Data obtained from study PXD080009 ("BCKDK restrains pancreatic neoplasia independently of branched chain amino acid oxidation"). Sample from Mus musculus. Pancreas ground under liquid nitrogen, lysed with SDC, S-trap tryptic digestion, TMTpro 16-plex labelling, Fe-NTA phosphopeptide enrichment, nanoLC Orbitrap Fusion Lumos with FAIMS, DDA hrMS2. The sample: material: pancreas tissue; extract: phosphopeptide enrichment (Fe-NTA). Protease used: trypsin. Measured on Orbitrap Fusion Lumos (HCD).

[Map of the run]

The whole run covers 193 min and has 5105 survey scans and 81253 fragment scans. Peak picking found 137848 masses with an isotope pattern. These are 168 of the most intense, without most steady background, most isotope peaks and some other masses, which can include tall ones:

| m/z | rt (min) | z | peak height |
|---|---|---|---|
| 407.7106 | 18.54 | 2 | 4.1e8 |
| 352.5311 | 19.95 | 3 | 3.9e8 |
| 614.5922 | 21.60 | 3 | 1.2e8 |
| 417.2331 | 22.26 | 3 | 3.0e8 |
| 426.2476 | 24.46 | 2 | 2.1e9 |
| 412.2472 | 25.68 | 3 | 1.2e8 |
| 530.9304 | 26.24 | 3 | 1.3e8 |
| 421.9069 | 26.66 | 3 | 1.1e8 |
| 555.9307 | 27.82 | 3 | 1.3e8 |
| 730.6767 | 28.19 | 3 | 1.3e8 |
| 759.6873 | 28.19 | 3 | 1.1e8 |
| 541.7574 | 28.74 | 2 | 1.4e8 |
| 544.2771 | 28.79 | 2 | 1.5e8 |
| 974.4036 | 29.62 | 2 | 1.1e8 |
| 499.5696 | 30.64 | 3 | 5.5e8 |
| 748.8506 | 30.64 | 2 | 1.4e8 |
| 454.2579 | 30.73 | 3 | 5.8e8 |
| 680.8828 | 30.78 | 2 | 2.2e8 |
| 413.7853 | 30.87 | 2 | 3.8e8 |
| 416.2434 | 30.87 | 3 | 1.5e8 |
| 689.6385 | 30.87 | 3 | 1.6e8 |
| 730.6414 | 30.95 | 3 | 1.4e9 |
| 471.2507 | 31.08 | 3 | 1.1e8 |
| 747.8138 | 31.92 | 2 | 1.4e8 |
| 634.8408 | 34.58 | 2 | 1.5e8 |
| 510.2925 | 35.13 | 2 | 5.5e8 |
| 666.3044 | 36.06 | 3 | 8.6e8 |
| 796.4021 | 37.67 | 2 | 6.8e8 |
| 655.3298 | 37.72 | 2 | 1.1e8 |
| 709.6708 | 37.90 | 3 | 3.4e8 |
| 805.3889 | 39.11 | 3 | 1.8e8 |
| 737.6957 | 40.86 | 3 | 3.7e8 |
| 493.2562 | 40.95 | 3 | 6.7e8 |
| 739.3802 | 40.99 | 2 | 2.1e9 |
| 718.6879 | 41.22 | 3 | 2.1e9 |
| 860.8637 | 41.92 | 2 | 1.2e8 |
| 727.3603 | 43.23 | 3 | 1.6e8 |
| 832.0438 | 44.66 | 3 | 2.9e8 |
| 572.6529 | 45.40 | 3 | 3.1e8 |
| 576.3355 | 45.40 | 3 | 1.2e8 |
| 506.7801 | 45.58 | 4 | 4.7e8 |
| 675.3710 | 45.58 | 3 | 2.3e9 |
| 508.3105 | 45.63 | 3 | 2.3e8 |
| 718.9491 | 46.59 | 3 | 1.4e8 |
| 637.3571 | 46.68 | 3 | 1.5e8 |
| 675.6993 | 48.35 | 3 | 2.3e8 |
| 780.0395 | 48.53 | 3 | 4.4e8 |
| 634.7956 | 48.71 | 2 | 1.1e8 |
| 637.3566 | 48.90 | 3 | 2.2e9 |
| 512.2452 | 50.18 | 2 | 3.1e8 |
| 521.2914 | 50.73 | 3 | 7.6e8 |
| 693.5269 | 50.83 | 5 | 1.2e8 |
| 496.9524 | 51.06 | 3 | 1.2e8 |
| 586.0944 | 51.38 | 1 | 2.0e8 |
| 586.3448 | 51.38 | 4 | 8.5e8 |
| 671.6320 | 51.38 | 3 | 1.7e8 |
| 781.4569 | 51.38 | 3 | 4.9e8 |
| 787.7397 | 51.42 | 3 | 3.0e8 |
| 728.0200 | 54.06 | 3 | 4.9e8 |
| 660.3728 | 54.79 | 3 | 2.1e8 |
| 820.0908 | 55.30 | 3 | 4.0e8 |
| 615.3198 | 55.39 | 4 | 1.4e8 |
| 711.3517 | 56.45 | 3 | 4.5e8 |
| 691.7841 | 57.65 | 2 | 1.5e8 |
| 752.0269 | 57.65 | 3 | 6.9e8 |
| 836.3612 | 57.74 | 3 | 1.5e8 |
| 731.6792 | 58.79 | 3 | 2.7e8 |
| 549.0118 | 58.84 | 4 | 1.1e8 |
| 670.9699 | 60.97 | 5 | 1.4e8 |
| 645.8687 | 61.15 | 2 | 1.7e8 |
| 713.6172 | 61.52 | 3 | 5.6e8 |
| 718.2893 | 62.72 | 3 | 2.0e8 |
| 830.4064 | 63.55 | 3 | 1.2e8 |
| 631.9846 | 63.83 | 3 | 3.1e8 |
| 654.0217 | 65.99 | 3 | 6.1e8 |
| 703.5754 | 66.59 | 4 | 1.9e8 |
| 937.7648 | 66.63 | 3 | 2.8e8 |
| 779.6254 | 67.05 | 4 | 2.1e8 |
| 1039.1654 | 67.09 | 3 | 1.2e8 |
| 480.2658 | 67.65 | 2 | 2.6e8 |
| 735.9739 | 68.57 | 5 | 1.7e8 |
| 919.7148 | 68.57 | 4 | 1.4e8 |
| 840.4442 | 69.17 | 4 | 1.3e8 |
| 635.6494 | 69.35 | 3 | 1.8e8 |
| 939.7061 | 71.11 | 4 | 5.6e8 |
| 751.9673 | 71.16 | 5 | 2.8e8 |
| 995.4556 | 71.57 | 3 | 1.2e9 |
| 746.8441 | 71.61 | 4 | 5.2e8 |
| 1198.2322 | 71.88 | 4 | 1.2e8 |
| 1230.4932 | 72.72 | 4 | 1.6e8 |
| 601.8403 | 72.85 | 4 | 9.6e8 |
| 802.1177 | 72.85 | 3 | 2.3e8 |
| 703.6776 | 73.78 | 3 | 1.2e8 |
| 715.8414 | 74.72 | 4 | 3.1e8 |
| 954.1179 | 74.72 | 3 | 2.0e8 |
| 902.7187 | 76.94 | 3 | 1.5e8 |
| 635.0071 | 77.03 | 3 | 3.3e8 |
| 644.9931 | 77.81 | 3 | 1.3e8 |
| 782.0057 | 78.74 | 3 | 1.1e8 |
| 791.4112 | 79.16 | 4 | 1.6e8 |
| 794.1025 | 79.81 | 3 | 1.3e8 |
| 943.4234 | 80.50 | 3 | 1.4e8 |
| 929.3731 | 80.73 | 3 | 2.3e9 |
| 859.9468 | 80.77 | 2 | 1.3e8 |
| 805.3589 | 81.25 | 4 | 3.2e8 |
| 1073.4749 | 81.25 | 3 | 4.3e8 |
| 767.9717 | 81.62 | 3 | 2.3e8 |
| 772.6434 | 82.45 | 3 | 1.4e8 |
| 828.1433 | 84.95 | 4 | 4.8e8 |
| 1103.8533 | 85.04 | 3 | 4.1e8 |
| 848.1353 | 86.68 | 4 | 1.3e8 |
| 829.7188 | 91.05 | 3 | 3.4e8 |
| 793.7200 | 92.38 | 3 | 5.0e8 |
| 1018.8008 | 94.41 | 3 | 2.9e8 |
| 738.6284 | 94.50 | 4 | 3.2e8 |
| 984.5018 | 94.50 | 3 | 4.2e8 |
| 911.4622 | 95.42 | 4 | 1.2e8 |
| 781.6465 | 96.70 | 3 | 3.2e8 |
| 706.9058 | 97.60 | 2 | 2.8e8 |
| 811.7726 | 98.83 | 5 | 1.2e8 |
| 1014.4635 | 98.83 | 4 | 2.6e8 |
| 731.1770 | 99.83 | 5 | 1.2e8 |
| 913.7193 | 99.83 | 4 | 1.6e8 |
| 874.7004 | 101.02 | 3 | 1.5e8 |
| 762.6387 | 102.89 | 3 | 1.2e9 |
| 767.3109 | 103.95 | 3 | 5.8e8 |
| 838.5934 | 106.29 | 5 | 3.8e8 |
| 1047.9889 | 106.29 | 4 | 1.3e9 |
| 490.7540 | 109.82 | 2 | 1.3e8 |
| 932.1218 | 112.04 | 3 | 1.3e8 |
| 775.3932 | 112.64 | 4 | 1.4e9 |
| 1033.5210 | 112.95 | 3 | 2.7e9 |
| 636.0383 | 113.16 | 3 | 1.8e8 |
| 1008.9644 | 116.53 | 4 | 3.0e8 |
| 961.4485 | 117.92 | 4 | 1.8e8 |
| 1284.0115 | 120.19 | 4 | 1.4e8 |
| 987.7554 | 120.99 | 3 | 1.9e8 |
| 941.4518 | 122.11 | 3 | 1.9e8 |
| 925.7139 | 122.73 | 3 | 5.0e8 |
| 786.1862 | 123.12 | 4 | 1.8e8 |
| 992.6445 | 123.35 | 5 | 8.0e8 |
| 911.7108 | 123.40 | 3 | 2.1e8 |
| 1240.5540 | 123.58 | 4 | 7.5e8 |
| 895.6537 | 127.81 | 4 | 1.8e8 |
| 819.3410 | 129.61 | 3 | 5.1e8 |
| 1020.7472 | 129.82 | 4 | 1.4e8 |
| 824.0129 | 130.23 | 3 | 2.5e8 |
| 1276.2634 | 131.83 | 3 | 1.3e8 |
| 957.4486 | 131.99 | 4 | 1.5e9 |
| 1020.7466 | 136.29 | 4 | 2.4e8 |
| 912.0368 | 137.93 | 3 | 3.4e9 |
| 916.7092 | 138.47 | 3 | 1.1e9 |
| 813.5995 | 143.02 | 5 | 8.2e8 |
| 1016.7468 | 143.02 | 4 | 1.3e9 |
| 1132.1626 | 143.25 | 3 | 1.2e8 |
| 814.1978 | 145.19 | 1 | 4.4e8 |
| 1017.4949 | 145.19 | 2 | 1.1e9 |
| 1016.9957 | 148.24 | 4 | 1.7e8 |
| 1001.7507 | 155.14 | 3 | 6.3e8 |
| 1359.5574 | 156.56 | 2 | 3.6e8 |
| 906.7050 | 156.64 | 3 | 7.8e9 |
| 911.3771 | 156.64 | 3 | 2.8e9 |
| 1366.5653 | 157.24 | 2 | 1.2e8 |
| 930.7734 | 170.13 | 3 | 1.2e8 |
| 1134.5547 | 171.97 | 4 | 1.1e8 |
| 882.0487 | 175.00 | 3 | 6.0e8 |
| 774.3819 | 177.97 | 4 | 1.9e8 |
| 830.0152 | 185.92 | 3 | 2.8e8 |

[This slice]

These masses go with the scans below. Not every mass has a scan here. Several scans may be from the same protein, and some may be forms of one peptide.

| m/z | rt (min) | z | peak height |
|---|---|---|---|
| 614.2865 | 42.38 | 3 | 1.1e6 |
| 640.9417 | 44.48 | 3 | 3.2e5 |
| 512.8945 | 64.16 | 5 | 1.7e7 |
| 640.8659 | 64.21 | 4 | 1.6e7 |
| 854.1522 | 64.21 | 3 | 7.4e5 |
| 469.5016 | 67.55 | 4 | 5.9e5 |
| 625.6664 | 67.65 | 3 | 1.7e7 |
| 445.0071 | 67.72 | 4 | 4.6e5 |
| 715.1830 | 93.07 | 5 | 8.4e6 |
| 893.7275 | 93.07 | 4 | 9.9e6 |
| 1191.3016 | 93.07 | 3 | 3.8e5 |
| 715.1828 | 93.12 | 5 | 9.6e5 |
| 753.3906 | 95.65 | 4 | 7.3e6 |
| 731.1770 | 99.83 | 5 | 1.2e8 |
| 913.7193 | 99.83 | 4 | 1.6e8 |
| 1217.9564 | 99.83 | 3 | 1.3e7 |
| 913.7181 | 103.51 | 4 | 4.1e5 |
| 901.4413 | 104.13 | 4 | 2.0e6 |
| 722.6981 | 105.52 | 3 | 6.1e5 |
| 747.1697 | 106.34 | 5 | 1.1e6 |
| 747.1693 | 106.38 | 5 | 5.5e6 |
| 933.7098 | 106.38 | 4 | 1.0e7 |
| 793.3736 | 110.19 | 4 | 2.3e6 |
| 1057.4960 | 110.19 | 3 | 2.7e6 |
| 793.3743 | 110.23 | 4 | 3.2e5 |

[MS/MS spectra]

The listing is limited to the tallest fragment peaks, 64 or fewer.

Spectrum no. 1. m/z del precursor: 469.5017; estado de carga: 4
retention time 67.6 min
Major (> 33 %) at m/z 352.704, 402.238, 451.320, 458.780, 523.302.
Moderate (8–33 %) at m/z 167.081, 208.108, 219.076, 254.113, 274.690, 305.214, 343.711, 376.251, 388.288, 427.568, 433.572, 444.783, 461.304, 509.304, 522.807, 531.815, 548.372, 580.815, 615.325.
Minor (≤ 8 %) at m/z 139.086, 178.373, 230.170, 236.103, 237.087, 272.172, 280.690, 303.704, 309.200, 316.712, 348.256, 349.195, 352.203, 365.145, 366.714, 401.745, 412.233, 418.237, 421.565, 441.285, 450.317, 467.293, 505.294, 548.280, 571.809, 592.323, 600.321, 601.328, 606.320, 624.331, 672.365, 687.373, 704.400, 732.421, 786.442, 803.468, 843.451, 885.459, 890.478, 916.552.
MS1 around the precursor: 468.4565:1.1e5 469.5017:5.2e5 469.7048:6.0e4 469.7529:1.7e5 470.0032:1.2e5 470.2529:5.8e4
Peak identities: 274.69 [y2(2+)] | 305.21 [whole tag] | 309.20 [y3-H3PO4(2+)] | 352.70 [b4(2+)] | 366.71 [y4-H3PO4(2+)] | 402.24 [b5(2+)] | 451.32 [y1] | 458.78 [b6(2+)] | 523.30 [b7(2+)] | 548.37 [y2] | 571.81 [b8-H2O(2+)] | 580.82 [b8(2+)] | 615.33 [b9-H3PO4(2+)] | 687.37 [b4-NH3] | 704.40 [b4] | 732.42 [y4-H3PO4] | 786.44 [b5-NH3] | 803.47 [b5] | 916.55 [b6]
First choice: [TMTpro]-RAGDVLEDS[Phospho]PK[TMTpro] (high)

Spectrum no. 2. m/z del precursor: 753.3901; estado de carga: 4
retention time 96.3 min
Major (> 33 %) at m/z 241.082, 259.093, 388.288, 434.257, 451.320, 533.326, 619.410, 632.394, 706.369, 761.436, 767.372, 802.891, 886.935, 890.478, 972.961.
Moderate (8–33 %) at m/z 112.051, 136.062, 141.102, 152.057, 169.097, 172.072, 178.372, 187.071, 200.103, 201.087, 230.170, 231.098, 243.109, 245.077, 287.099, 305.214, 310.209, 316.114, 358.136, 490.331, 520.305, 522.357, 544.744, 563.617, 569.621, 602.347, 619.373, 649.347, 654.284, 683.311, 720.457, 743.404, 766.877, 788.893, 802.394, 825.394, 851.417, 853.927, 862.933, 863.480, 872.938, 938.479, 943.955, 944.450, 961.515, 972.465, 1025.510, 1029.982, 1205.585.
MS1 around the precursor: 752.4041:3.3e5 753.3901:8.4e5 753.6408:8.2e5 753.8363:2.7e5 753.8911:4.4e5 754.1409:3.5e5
Peak identities: 305.21 [whole tag] | 310.21 [y3(2+)] | 451.32 [y1] | 520.31 [b3] | 522.36 [y2] | 619.41 [y3] | 649.35 [b4] | 706.37 [b5] | 862.93 [b12-H3PO4(2+)] | 863.48 [y5]
First choice: [TMTpro]-GSAEGSS[Phospho]DEEGK[TMTpro]LVIDEPAK[TMTpro] (low); or [TMTpro]-GSAEGS[Phospho]SDEEGK[TMTpro]LVIDEPAK[TMTpro] (very low)

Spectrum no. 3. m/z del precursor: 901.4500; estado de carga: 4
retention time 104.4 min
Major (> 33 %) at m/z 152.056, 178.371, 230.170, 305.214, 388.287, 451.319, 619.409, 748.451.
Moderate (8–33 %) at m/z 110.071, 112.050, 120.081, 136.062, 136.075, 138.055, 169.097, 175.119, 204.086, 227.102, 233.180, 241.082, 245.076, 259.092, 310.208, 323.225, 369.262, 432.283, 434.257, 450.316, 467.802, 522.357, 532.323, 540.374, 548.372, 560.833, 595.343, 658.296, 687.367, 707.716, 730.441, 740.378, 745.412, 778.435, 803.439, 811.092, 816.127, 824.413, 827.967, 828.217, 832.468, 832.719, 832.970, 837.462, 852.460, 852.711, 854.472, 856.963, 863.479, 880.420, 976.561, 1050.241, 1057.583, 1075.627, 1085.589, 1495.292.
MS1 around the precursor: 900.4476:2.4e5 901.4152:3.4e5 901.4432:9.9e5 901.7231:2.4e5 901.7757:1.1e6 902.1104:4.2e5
Peak identities: 305.21 [whole tag] | 310.21 [y3(2+)] | 369.26 [b1(2+)] | 432.28 [b3-H3PO4(2+)] | 451.32 [y1] | 467.80 [b4-H3PO4(2+)] | 522.36 [y2] | 532.32 [b5-H3PO4(2+)] | 560.83 [b6-H3PO4(2+)] | 619.41 [y3] | 730.44 [y4-H2O] | 748.45 [y4] | 863.48 [y5] | 976.56 [y6] | 1075.63 [y7]
First choice: [TMTpro]-K[TMTpro]GS[Phospho]AEGS[Phospho]S[Phospho]DEEGK[TMTpro]LVIDEPAK[TMTpro] (high)

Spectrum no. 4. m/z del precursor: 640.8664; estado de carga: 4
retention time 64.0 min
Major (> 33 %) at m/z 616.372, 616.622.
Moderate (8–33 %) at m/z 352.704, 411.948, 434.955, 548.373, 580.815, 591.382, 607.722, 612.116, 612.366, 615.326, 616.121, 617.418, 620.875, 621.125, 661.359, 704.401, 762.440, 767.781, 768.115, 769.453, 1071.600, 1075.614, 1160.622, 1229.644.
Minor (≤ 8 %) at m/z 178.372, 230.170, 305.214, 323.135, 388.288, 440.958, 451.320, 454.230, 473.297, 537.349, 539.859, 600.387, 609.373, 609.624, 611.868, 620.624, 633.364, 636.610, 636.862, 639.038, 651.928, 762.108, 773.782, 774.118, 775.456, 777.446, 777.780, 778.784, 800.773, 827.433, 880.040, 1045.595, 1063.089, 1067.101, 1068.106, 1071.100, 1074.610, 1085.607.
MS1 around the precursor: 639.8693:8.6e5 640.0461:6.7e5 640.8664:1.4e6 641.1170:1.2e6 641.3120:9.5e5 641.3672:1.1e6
Against scan 1, the neutral mass is about 685.46 Da heavier. Recurring here: scan 1's b4, b4(2+), b8(2+), y1 and y2. Shifted by that mass, divided by the ion's charge: scan 1's y2(2+) to 617.42 (y5(2+) here).
Peak identities: 305.21 [whole tag] | 352.70 [b4(2+)] | 411.95 [y5(3+)] | 451.32 [y1] | 548.37 [y2] | 580.82 [b8(2+)] | 615.33 [b9-H3PO4(2+)] | 616.37 [prec-H3PO4(4+)] | 616.62 [prec-H3PO4(4+) M+1] | 617.42 [y5(2+)] | 636.61 [prec-NH3(4+)] | 636.86 [prec-NH3(4+) M+1] | 651.93 [y6-H3PO4(2+)] | 704.40 [b4] | 880.04 [y10-H3PO4(2+)] | 1045.60 [b7] | 1160.62 [b8] | 1229.64 [b9-H3PO4]
First choice: [TMTpro]-RAGDVLEDS[Phospho]PK[TMTpro]RPK[TMTpro] (fairly high)

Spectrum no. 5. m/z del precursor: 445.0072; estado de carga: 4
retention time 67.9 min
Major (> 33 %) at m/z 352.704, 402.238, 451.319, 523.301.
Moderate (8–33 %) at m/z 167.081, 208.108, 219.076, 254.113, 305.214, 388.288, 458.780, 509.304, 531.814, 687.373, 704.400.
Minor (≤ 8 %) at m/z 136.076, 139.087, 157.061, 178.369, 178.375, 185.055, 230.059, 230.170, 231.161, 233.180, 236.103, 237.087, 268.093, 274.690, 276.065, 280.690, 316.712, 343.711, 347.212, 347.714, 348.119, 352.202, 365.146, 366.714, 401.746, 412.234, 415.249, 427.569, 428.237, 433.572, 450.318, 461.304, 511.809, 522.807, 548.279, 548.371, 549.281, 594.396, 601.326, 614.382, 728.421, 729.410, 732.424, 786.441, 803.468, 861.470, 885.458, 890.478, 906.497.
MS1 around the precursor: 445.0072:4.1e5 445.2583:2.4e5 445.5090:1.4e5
Against scan 1, the neutral mass is about 97.98 Da lighter. The peaks in common include scan 1's b4(2+), b5, b5(2+), b6(2+), b7(2+), y1, y2 and y2(2+).
Peak identities: 139.09 [internal-S[Dehydrated]P-CO] | 157.06 [internal-DS[Dehydrated]-CO] | 167.08 [internal-S[Dehydrated]P] | 185.06 [internal-DS[Dehydrated]] | 231.16 [b1(2+)] | 274.69 [y2(2+)] | 305.21 [whole tag] | 352.70 [b4(2+)] | 366.71 [y4(2+)] | 402.24 [b5(2+)] | 451.32 [y1] | 458.78 [b6(2+)] | 523.30 [b7(2+)] | 548.37 [y2] | 687.37 [b4-NH3] | 704.40 [b4] | 732.42 [y4] | 786.44 [b5-NH3] | 803.47 [b5] | 861.47 [y5]
First choice: [TMTpro]-RAGDVLEDS[Dehydrated]PK[TMTpro] (medium); or [TMTpro]-RAGDVLED[Dehydrated]SPK[TMTpro] (very low)

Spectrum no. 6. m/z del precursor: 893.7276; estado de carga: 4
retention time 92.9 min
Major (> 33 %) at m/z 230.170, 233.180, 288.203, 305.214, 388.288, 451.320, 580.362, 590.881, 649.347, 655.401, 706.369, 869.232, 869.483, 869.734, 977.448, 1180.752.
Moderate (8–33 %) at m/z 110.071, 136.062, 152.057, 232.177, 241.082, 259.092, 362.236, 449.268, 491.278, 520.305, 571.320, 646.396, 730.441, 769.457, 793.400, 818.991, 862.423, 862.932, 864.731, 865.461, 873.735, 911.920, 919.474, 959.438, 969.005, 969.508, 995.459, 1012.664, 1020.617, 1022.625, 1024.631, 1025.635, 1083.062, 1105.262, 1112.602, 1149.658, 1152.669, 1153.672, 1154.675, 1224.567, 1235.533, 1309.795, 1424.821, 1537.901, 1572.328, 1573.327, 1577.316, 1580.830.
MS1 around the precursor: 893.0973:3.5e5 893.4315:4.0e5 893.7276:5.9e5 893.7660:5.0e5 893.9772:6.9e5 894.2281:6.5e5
Peak identities: 241.08 [internal-EE-H2O] | 259.09 [internal-EE] | 305.21 [whole tag] | 362.24 [b1] | 449.27 [b2] | 451.32 [y1] | 520.31 [b3] | 580.36 [y2] | 590.88 [y5(2+)] | 646.40 [y6-H2O(2+)] | 649.35 [b4] | 655.40 [y6(2+)] | 706.37 [b5] | 730.44 [internal-EPAK[TMTpro]] | 769.46 [y8(2+)] | 793.40 [b6] | 818.99 [y9(2+)] | 862.42 [b7-H3PO4] | 862.93 [b12-H3PO4(2+)] | 869.23 [prec-H3PO4(4+)] | 869.48 [prec-H3PO4(4+) M+1] | 869.73 [prec-H3PO4(4+) M+2] | 911.92 [b12(2+)] | 919.47 [b13-H3PO4(2+)] | 969.01 [b14-H3PO4(2+)] | 969.51 [b14-H3PO4(2+) M+1] | 977.45 [b8-H3PO4] | 1012.66 [y3] | 1083.06 [b16-H3PO4(2+)] | 1180.75 [y5] | 1235.53 [b10-H3PO4] | 1309.80 [y6] | 1424.82 [y7] | 1537.90 [y8]
First choice: [TMTpro]-GSAEGSS[Phospho]DEEGK[TMTpro]LVIDEPAK[TMTpro]EK[TMTpro] (fairly high); or [TMTpro]-GSAEGS[Phospho]SDEEGK[TMTpro]LVIDEPAK[TMTpro]EK[TMTpro] (very low)

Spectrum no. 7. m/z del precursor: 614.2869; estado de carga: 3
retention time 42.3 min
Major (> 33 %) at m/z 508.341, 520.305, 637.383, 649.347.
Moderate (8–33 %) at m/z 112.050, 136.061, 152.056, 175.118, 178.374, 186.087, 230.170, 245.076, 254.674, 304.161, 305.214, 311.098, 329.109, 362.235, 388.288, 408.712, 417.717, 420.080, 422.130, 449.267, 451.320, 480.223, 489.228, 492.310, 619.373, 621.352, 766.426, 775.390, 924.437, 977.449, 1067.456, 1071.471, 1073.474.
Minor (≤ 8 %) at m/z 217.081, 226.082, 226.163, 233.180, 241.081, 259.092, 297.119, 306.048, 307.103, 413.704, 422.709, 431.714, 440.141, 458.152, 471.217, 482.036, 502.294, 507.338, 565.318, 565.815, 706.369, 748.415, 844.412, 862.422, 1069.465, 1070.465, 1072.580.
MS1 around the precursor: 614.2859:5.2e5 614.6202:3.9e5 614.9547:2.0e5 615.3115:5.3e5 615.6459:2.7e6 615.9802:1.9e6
Against scan 6, the neutral mass is about 1731.04 Da lighter. The peaks in common include scan 6's b1, b2, b3, b4, b5 and y1.
Peak identities: 217.08 [internal-DE-CO] | 226.16 [y1(2+)] | 241.08 [internal-EE-H2O] | 245.08 [internal-DE] | 254.67 [y2(2+)] | 259.09 [internal-EE] | 305.21 [whole tag] | 362.24 [b1] | 449.27 [b2] | 451.32 [y1] | 492.31 [a3] | 502.29 [b3-H2O] | 508.34 [y2] | 520.31 [b3] | 619.37 [y3-H2O] | 621.35 [a4] | 637.38 [y3] | 649.35 [b4] | 706.37 [b5] | 748.42 [y4-H2O] | 766.43 [y4] | 775.39 [b6-H3PO4] | 862.42 [b7-H3PO4] | 977.45 [b8-H3PO4]
First choice: [TMTpro]-GSAEGS[Phospho]SDEEGK[TMTpro] (medium); or [TMTpro]-GSAEGSS[Phospho]DEEGK[TMTpro] (very low)

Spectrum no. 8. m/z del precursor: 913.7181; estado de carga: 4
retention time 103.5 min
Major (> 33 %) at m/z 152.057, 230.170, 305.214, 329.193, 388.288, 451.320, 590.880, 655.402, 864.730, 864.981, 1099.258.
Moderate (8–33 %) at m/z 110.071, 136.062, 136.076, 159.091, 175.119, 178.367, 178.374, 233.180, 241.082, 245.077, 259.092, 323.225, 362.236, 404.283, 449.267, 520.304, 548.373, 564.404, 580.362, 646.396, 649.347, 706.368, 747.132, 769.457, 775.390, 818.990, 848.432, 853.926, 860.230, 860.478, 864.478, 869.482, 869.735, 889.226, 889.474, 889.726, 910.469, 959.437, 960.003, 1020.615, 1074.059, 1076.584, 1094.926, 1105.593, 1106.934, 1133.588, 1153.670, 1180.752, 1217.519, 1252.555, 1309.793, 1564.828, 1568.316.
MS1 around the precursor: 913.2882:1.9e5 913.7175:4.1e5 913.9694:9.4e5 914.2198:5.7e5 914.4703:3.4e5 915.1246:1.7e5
Relative to scan 6, the neutral mass is about 79.96 Da heavier. Recurring here: scan 6's y1, y2, y5, y5(2+), y6, y6(2+), y8(2+) and y9(2+).
Peak identities: 305.21 [whole tag] | 362.24 [b1] | 449.27 [b2] | 451.32 [y1] | 520.30 [b3] | 580.36 [y2] | 590.88 [y5(2+)] | 646.40 [y6-H2O(2+)] | 649.35 [b4] | 655.40 [y6(2+)] | 706.37 [b5] | 747.13 [y12(3+)] | 769.46 [y8(2+)] | 775.39 [b6-H3PO4] | 818.99 [y9(2+)] | 889.23 [prec-H3PO4(4+)] | 889.47 [prec-H3PO4(4+) M+1] | 889.73 [prec-H3PO4(4+) M+2] | 1180.75 [y5] | 1309.79 [y6]
First choice: [TMTpro]-GSAEGS[Phospho]S[Phospho]DEEGK[TMTpro]LVIDEPAK[TMTpro]EK[TMTpro] (high)

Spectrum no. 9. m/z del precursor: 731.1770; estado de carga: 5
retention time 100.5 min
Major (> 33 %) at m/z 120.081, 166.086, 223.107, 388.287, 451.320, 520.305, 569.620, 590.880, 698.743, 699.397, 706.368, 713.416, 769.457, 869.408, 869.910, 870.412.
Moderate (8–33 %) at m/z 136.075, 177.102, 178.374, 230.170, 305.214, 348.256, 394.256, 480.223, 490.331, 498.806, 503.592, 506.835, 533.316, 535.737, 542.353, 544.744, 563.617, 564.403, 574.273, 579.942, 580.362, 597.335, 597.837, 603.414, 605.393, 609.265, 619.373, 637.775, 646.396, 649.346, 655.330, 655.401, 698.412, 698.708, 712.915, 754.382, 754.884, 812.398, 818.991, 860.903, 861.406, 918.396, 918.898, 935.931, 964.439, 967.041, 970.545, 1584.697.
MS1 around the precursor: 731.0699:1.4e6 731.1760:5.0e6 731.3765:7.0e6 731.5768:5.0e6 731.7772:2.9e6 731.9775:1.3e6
Same neutral mass as scan 8, in a different charge state, but 3 min earlier. Recurring here: that scan's b4, b5, y1, y2, y5(2+), y6(2+), y8(2+) and y9(2+).
Peak identities: 305.21 [whole tag] | 394.26 [y5(3+)] | 451.32 [y1] | 506.84 [y3(2+)] | 520.31 [b3] | 542.35 [y4(2+)] | 580.36 [y2] | 590.88 [y5(2+)] | 603.41 [internal-GK[TMTpro]L] | 619.37 [internal-EGK[TMTpro]] | 646.40 [y6-H2O(2+)] | 649.35 [b4] | 655.40 [y6(2+)] | 706.37 [b5] | 712.92 [y7(2+)] | 713.42 [y7(2+) M+1] | 769.46 [y8(2+)] | 818.99 [y9(2+)]
First choice: [TMTpro]-GSAEGS[Phospho]S[Phospho]DEEGK[TMTpro]LVIDEPAK[TMTpro]EK[TMTpro] (high)

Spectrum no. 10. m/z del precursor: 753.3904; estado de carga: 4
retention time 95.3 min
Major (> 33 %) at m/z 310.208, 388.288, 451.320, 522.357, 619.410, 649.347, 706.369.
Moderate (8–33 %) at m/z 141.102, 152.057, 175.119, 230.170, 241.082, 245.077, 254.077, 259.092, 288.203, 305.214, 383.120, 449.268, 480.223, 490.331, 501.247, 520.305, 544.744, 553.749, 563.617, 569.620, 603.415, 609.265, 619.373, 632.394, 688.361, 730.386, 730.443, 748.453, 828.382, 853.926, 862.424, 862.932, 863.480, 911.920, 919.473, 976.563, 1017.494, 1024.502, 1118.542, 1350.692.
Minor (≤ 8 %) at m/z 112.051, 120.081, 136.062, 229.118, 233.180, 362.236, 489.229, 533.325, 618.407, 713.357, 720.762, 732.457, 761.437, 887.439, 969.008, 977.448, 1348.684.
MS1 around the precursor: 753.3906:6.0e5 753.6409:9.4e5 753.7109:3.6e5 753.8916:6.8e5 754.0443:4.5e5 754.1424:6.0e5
Against scan 6, this peptide measures about 561.35 Da lighter. Recurring here: scan 6's b1, b2, b3, b4, b5, b12(2+) and y1. Moved by the same mass, divided by the ion's charge: scan 6's y5 to 619.41 (y3 here), y5(2+) to 310.21 (y3(2+) here), y6 to 748.45 (y4 here), y7 to 863.48 (y5 here), y8 to 976.56 (y6 here).
Peak identities: 229.12 [internal-ID] | 241.08 [internal-EE-H2O] | 245.08 [internal-DE] | 259.09 [internal-EE] | 305.21 [whole tag] | 310.21 [y3(2+)] | 362.24 [b1] | 449.27 [b2] | 451.32 [y1] | 490.33 [internal-GK[TMTpro]] | 520.31 [b3] | 522.36 [y2] | 603.42 [internal-GK[TMTpro]L] | 619.37 [internal-EGK[TMTpro]] | 619.41 [y3] | 649.35 [b4] | 688.36 [b5-H2O] | 706.37 [b5] | 730.44 [y4-H2O] | 732.46 [internal-EGK[TMTpro]L] | 748.45 [y4] | 862.42 [b7-H3PO4] | 862.93 [b12-H3PO4(2+)] | 863.48 [y5] | 911.92 [b12(2+)] | 919.47 [b13-H3PO4(2+)] | 969.01 [b14-H3PO4(2+)] | 976.56 [y6] | 977.45 [b8-H3PO4]
First choice: [TMTpro]-GSAEGSS[Phospho]DEEGK[TMTpro]LVIDEPAK[TMTpro] (medium); or [TMTpro]-GSAEGS[Phospho]SDEEGK[TMTpro]LVIDEPAK[TMTpro] (very low)

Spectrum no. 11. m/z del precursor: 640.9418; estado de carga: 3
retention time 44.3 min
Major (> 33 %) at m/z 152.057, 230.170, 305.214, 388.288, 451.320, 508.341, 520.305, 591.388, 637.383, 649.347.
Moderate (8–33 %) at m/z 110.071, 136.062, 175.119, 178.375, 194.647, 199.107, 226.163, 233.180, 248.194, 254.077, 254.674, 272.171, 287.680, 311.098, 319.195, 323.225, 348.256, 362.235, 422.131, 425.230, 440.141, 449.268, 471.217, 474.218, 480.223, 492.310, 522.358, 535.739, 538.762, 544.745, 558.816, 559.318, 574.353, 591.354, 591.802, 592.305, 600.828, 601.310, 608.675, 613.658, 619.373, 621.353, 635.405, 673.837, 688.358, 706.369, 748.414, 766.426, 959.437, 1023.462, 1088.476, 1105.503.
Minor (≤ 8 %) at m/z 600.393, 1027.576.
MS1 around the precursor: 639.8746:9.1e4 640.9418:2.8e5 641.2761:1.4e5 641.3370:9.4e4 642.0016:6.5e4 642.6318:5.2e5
Compared with scan 6, the neutral mass is about 1651.08 Da lighter. Recurring here: that scan's b1, b2, b3, b4, b5 and y1.
Peak identities: 226.16 [y1(2+)] | 254.67 [y2(2+)] | 305.21 [whole tag] | 319.20 [y3(2+)] | 362.24 [b1] | 449.27 [b2] | 451.32 [y1] | 492.31 [a3] | 508.34 [y2] | 520.31 [b3] | 619.37 [y3-H2O] | 621.35 [a4] | 637.38 [y3] | 649.35 [b4] | 688.36 [b5-H2O] | 706.37 [b5] | 748.41 [y4-H2O] | 766.43 [y4]
First choice: [TMTpro]-GSAEGS[Phospho]S[Phospho]DEEGK[TMTpro] (high)

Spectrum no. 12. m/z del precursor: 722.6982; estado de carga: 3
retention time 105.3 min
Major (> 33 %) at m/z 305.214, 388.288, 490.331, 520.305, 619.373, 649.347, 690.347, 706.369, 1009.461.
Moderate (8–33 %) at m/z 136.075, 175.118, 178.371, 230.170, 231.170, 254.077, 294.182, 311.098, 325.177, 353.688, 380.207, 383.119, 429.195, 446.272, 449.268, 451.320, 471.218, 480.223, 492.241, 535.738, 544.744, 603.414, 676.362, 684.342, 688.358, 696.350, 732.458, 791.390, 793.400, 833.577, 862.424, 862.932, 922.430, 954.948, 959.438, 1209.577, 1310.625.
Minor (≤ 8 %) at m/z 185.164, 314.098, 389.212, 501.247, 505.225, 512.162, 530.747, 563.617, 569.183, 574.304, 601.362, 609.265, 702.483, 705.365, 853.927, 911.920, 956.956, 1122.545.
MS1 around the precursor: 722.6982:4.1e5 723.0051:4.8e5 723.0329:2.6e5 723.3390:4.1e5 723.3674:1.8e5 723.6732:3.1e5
Relative to scan 11, the neutral mass is about 245.27 Da heavier. Shared peaks include scan 11's b2, b3, b4 and b5.
Peak identities: 231.17 [y2] | 305.21 [whole tag] | 449.27 [b2] | 520.31 [b3] | 601.36 [internal-EGK[TMTpro]-H2O] | 603.41 [internal-GK[TMTpro]L] | 619.37 [internal-EGK[TMTpro]] | 649.35 [b4] | 688.36 [b5-H2O] | 702.48 [internal-GK[TMTpro]LV] | 706.37 [b5] | 732.46 [internal-EGK[TMTpro]L] | 793.40 [b6] | 833.58 [y5] | 862.42 [b7-H3PO4] | 862.93 [b12-H3PO4(2+)] | 911.92 [b12(2+)]
First choice: [TMTpro]-GSAEGSS[Phospho]DEEGK[TMTpro]LVI (fairly high)

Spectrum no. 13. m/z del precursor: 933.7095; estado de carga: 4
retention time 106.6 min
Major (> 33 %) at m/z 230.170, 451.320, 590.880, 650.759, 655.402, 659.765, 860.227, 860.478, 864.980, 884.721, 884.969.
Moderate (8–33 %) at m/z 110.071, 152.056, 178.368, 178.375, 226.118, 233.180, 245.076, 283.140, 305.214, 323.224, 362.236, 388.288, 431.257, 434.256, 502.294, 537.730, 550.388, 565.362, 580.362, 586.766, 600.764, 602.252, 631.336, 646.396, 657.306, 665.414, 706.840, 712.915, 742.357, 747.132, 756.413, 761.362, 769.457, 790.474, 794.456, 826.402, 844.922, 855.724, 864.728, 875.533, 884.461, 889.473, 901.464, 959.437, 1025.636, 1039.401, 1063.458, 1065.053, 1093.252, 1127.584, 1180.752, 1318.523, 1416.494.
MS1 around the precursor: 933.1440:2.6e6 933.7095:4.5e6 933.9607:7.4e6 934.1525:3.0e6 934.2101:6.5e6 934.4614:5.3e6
Against scan 9, this peptide measures about 79.96 Da heavier. Shared peaks include scan 9's y1, y2, y5(2+), y6(2+), y7(2+) and y8(2+).
Peak identities: 305.21 [whole tag] | 362.24 [b1] | 431.26 [b2-H3PO4] | 451.32 [y1] | 502.29 [b3-H3PO4] | 580.36 [y2] | 590.88 [y5(2+)] | 631.34 [b4-H3PO4] | 646.40 [y6-H2O(2+)] | 655.40 [y6(2+)] | 712.92 [y7(2+)] | 747.13 [y12(3+)] | 769.46 [y8(2+)] | 875.53 [y10(2+)] | 1180.75 [y5]
First choice: [TMTpro]-GS[Phospho]AEGS[Phospho]S[Phospho]DEEGK[TMTpro]LVIDEPAK[TMTpro]EK[TMTpro] (high)

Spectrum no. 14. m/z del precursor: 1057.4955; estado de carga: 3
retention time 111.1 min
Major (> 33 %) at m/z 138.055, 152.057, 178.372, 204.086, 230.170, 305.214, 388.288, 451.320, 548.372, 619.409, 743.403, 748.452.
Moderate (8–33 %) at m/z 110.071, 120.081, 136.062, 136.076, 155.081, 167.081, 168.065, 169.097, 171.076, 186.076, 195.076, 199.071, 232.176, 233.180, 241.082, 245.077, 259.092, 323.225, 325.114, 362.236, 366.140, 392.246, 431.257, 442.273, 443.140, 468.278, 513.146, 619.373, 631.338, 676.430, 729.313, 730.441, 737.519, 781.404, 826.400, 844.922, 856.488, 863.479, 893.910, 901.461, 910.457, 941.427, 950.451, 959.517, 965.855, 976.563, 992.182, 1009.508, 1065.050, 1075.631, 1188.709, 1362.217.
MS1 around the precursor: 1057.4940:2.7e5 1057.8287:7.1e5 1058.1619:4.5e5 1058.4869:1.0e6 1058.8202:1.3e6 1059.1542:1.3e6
Against scan 3, the neutral mass is about 432.31 Da lighter. Shared peaks include scan 3's y1, y3, y4, y5, y6 and y7.
Peak identities: 305.21 [whole tag] | 362.24 [b1] | 431.26 [b2-H3PO4] | 451.32 [y1] | 619.37 [internal-EGK[TMTpro]] | 619.41 [y3] | 631.34 [b4-H3PO4] | 729.31 [b4] | 730.44 [y4-H2O] | 748.45 [y4] | 863.48 [y5] | 976.56 [y6] | 1075.63 [y7] | 1188.71 [y8]
First choice: [TMTpro]-GS[Phospho]AEGS[Phospho]S[Phospho]DEEGK[TMTpro]LVIDEPAK[TMTpro] (high)

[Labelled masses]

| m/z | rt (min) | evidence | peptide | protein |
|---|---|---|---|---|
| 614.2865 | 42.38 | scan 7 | [TMTpro]-GSAEGS[Phospho]SDEEGK[TMTpro] (site uncertain) | Hdgf |
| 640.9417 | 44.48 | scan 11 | [TMTpro]-GSAEGS[Phospho]S[Phospho]DEEGK[TMTpro] | Hdgf |
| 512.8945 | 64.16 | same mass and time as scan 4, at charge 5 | [TMTpro]-RAGDVLEDS[Phospho]PK[TMTpro]RPK[TMTpro] | Hdgf |
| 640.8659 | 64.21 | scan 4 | [TMTpro]-RAGDVLEDS[Phospho]PK[TMTpro]RPK[TMTpro] | Hdgf |
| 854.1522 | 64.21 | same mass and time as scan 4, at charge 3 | [TMTpro]-RAGDVLEDS[Phospho]PK[TMTpro]RPK[TMTpro] | Hdgf |
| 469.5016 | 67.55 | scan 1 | [TMTpro]-RAGDVLEDS[Phospho]PK[TMTpro] | Hdgf |
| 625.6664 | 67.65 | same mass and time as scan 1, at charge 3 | [TMTpro]-RAGDVLEDS[Phospho]PK[TMTpro] | Hdgf |
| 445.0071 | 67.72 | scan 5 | [TMTpro]-RAGDVLEDS[Dehydrated]PK[TMTpro] (site uncertain) | Hdgf |
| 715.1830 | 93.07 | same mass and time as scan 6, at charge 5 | [TMTpro]-GSAEGSS[Phospho]DEEGK[TMTpro]LVIDEPAK[TMTpro]EK[TMTpro] (site uncertain) | Hdgf |
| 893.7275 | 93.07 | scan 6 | [TMTpro]-GSAEGSS[Phospho]DEEGK[TMTpro]LVIDEPAK[TMTpro]EK[TMTpro] (site uncertain) | Hdgf |
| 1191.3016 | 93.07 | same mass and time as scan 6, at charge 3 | [TMTpro]-GSAEGSS[Phospho]DEEGK[TMTpro]LVIDEPAK[TMTpro]EK[TMTpro] (site uncertain) | Hdgf |
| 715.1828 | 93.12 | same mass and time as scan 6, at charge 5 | [TMTpro]-GSAEGSS[Phospho]DEEGK[TMTpro]LVIDEPAK[TMTpro]EK[TMTpro] (site uncertain) | Hdgf |
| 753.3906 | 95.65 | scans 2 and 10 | [TMTpro]-GSAEGSS[Phospho]DEEGK[TMTpro]LVIDEPAK[TMTpro] (site uncertain) | Hdgf |
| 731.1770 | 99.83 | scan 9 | [TMTpro]-GSAEGS[Phospho]S[Phospho]DEEGK[TMTpro]LVIDEPAK[TMTpro]EK[TMTpro] | Hdgf |
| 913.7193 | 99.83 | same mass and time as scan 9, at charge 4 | [TMTpro]-GSAEGS[Phospho]S[Phospho]DEEGK[TMTpro]LVIDEPAK[TMTpro]EK[TMTpro] | Hdgf |
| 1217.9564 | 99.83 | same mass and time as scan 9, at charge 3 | [TMTpro]-GSAEGS[Phospho]S[Phospho]DEEGK[TMTpro]LVIDEPAK[TMTpro]EK[TMTpro] | Hdgf |
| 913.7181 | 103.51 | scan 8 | [TMTpro]-GSAEGS[Phospho]S[Phospho]DEEGK[TMTpro]LVIDEPAK[TMTpro]EK[TMTpro] | Hdgf |
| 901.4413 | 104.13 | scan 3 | [TMTpro]-K[TMTpro]GS[Phospho]AEGS[Phospho]S[Phospho]DEEGK[TMTpro]LVIDEPAK[TMTpro] | Hdgf |
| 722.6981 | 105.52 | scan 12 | [TMTpro]-GSAEGSS[Phospho]DEEGK[TMTpro]LVI | Hdgf |
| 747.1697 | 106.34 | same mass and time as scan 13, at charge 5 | [TMTpro]-GS[Phospho]AEGS[Phospho]S[Phospho]DEEGK[TMTpro]LVIDEPAK[TMTpro]EK[TMTpro] | Hdgf |
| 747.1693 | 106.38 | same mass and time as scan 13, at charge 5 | [TMTpro]-GS[Phospho]AEGS[Phospho]S[Phospho]DEEGK[TMTpro]LVIDEPAK[TMTpro]EK[TMTpro] | Hdgf |
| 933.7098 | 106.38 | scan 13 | [TMTpro]-GS[Phospho]AEGS[Phospho]S[Phospho]DEEGK[TMTpro]LVIDEPAK[TMTpro]EK[TMTpro] | Hdgf |
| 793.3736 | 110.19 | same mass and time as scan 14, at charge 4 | [TMTpro]-GS[Phospho]AEGS[Phospho]S[Phospho]DEEGK[TMTpro]LVIDEPAK[TMTpro] | Hdgf |
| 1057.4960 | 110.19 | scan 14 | [TMTpro]-GS[Phospho]AEGS[Phospho]S[Phospho]DEEGK[TMTpro]LVIDEPAK[TMTpro] | Hdgf |
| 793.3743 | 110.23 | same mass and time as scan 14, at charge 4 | [TMTpro]-GS[Phospho]AEGS[Phospho]S[Phospho]DEEGK[TMTpro]LVIDEPAK[TMTpro] | Hdgf |

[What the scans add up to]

- Scans 1, 2, 3, 4, 5, 6, 7, 8, 9, 10, 11, 12, 13 and 14: 7 peptides of Hepatoma-derived growth factor (Hdgf, P51859). These scans cover residues 126-148 and 157-170 of its 237 residues.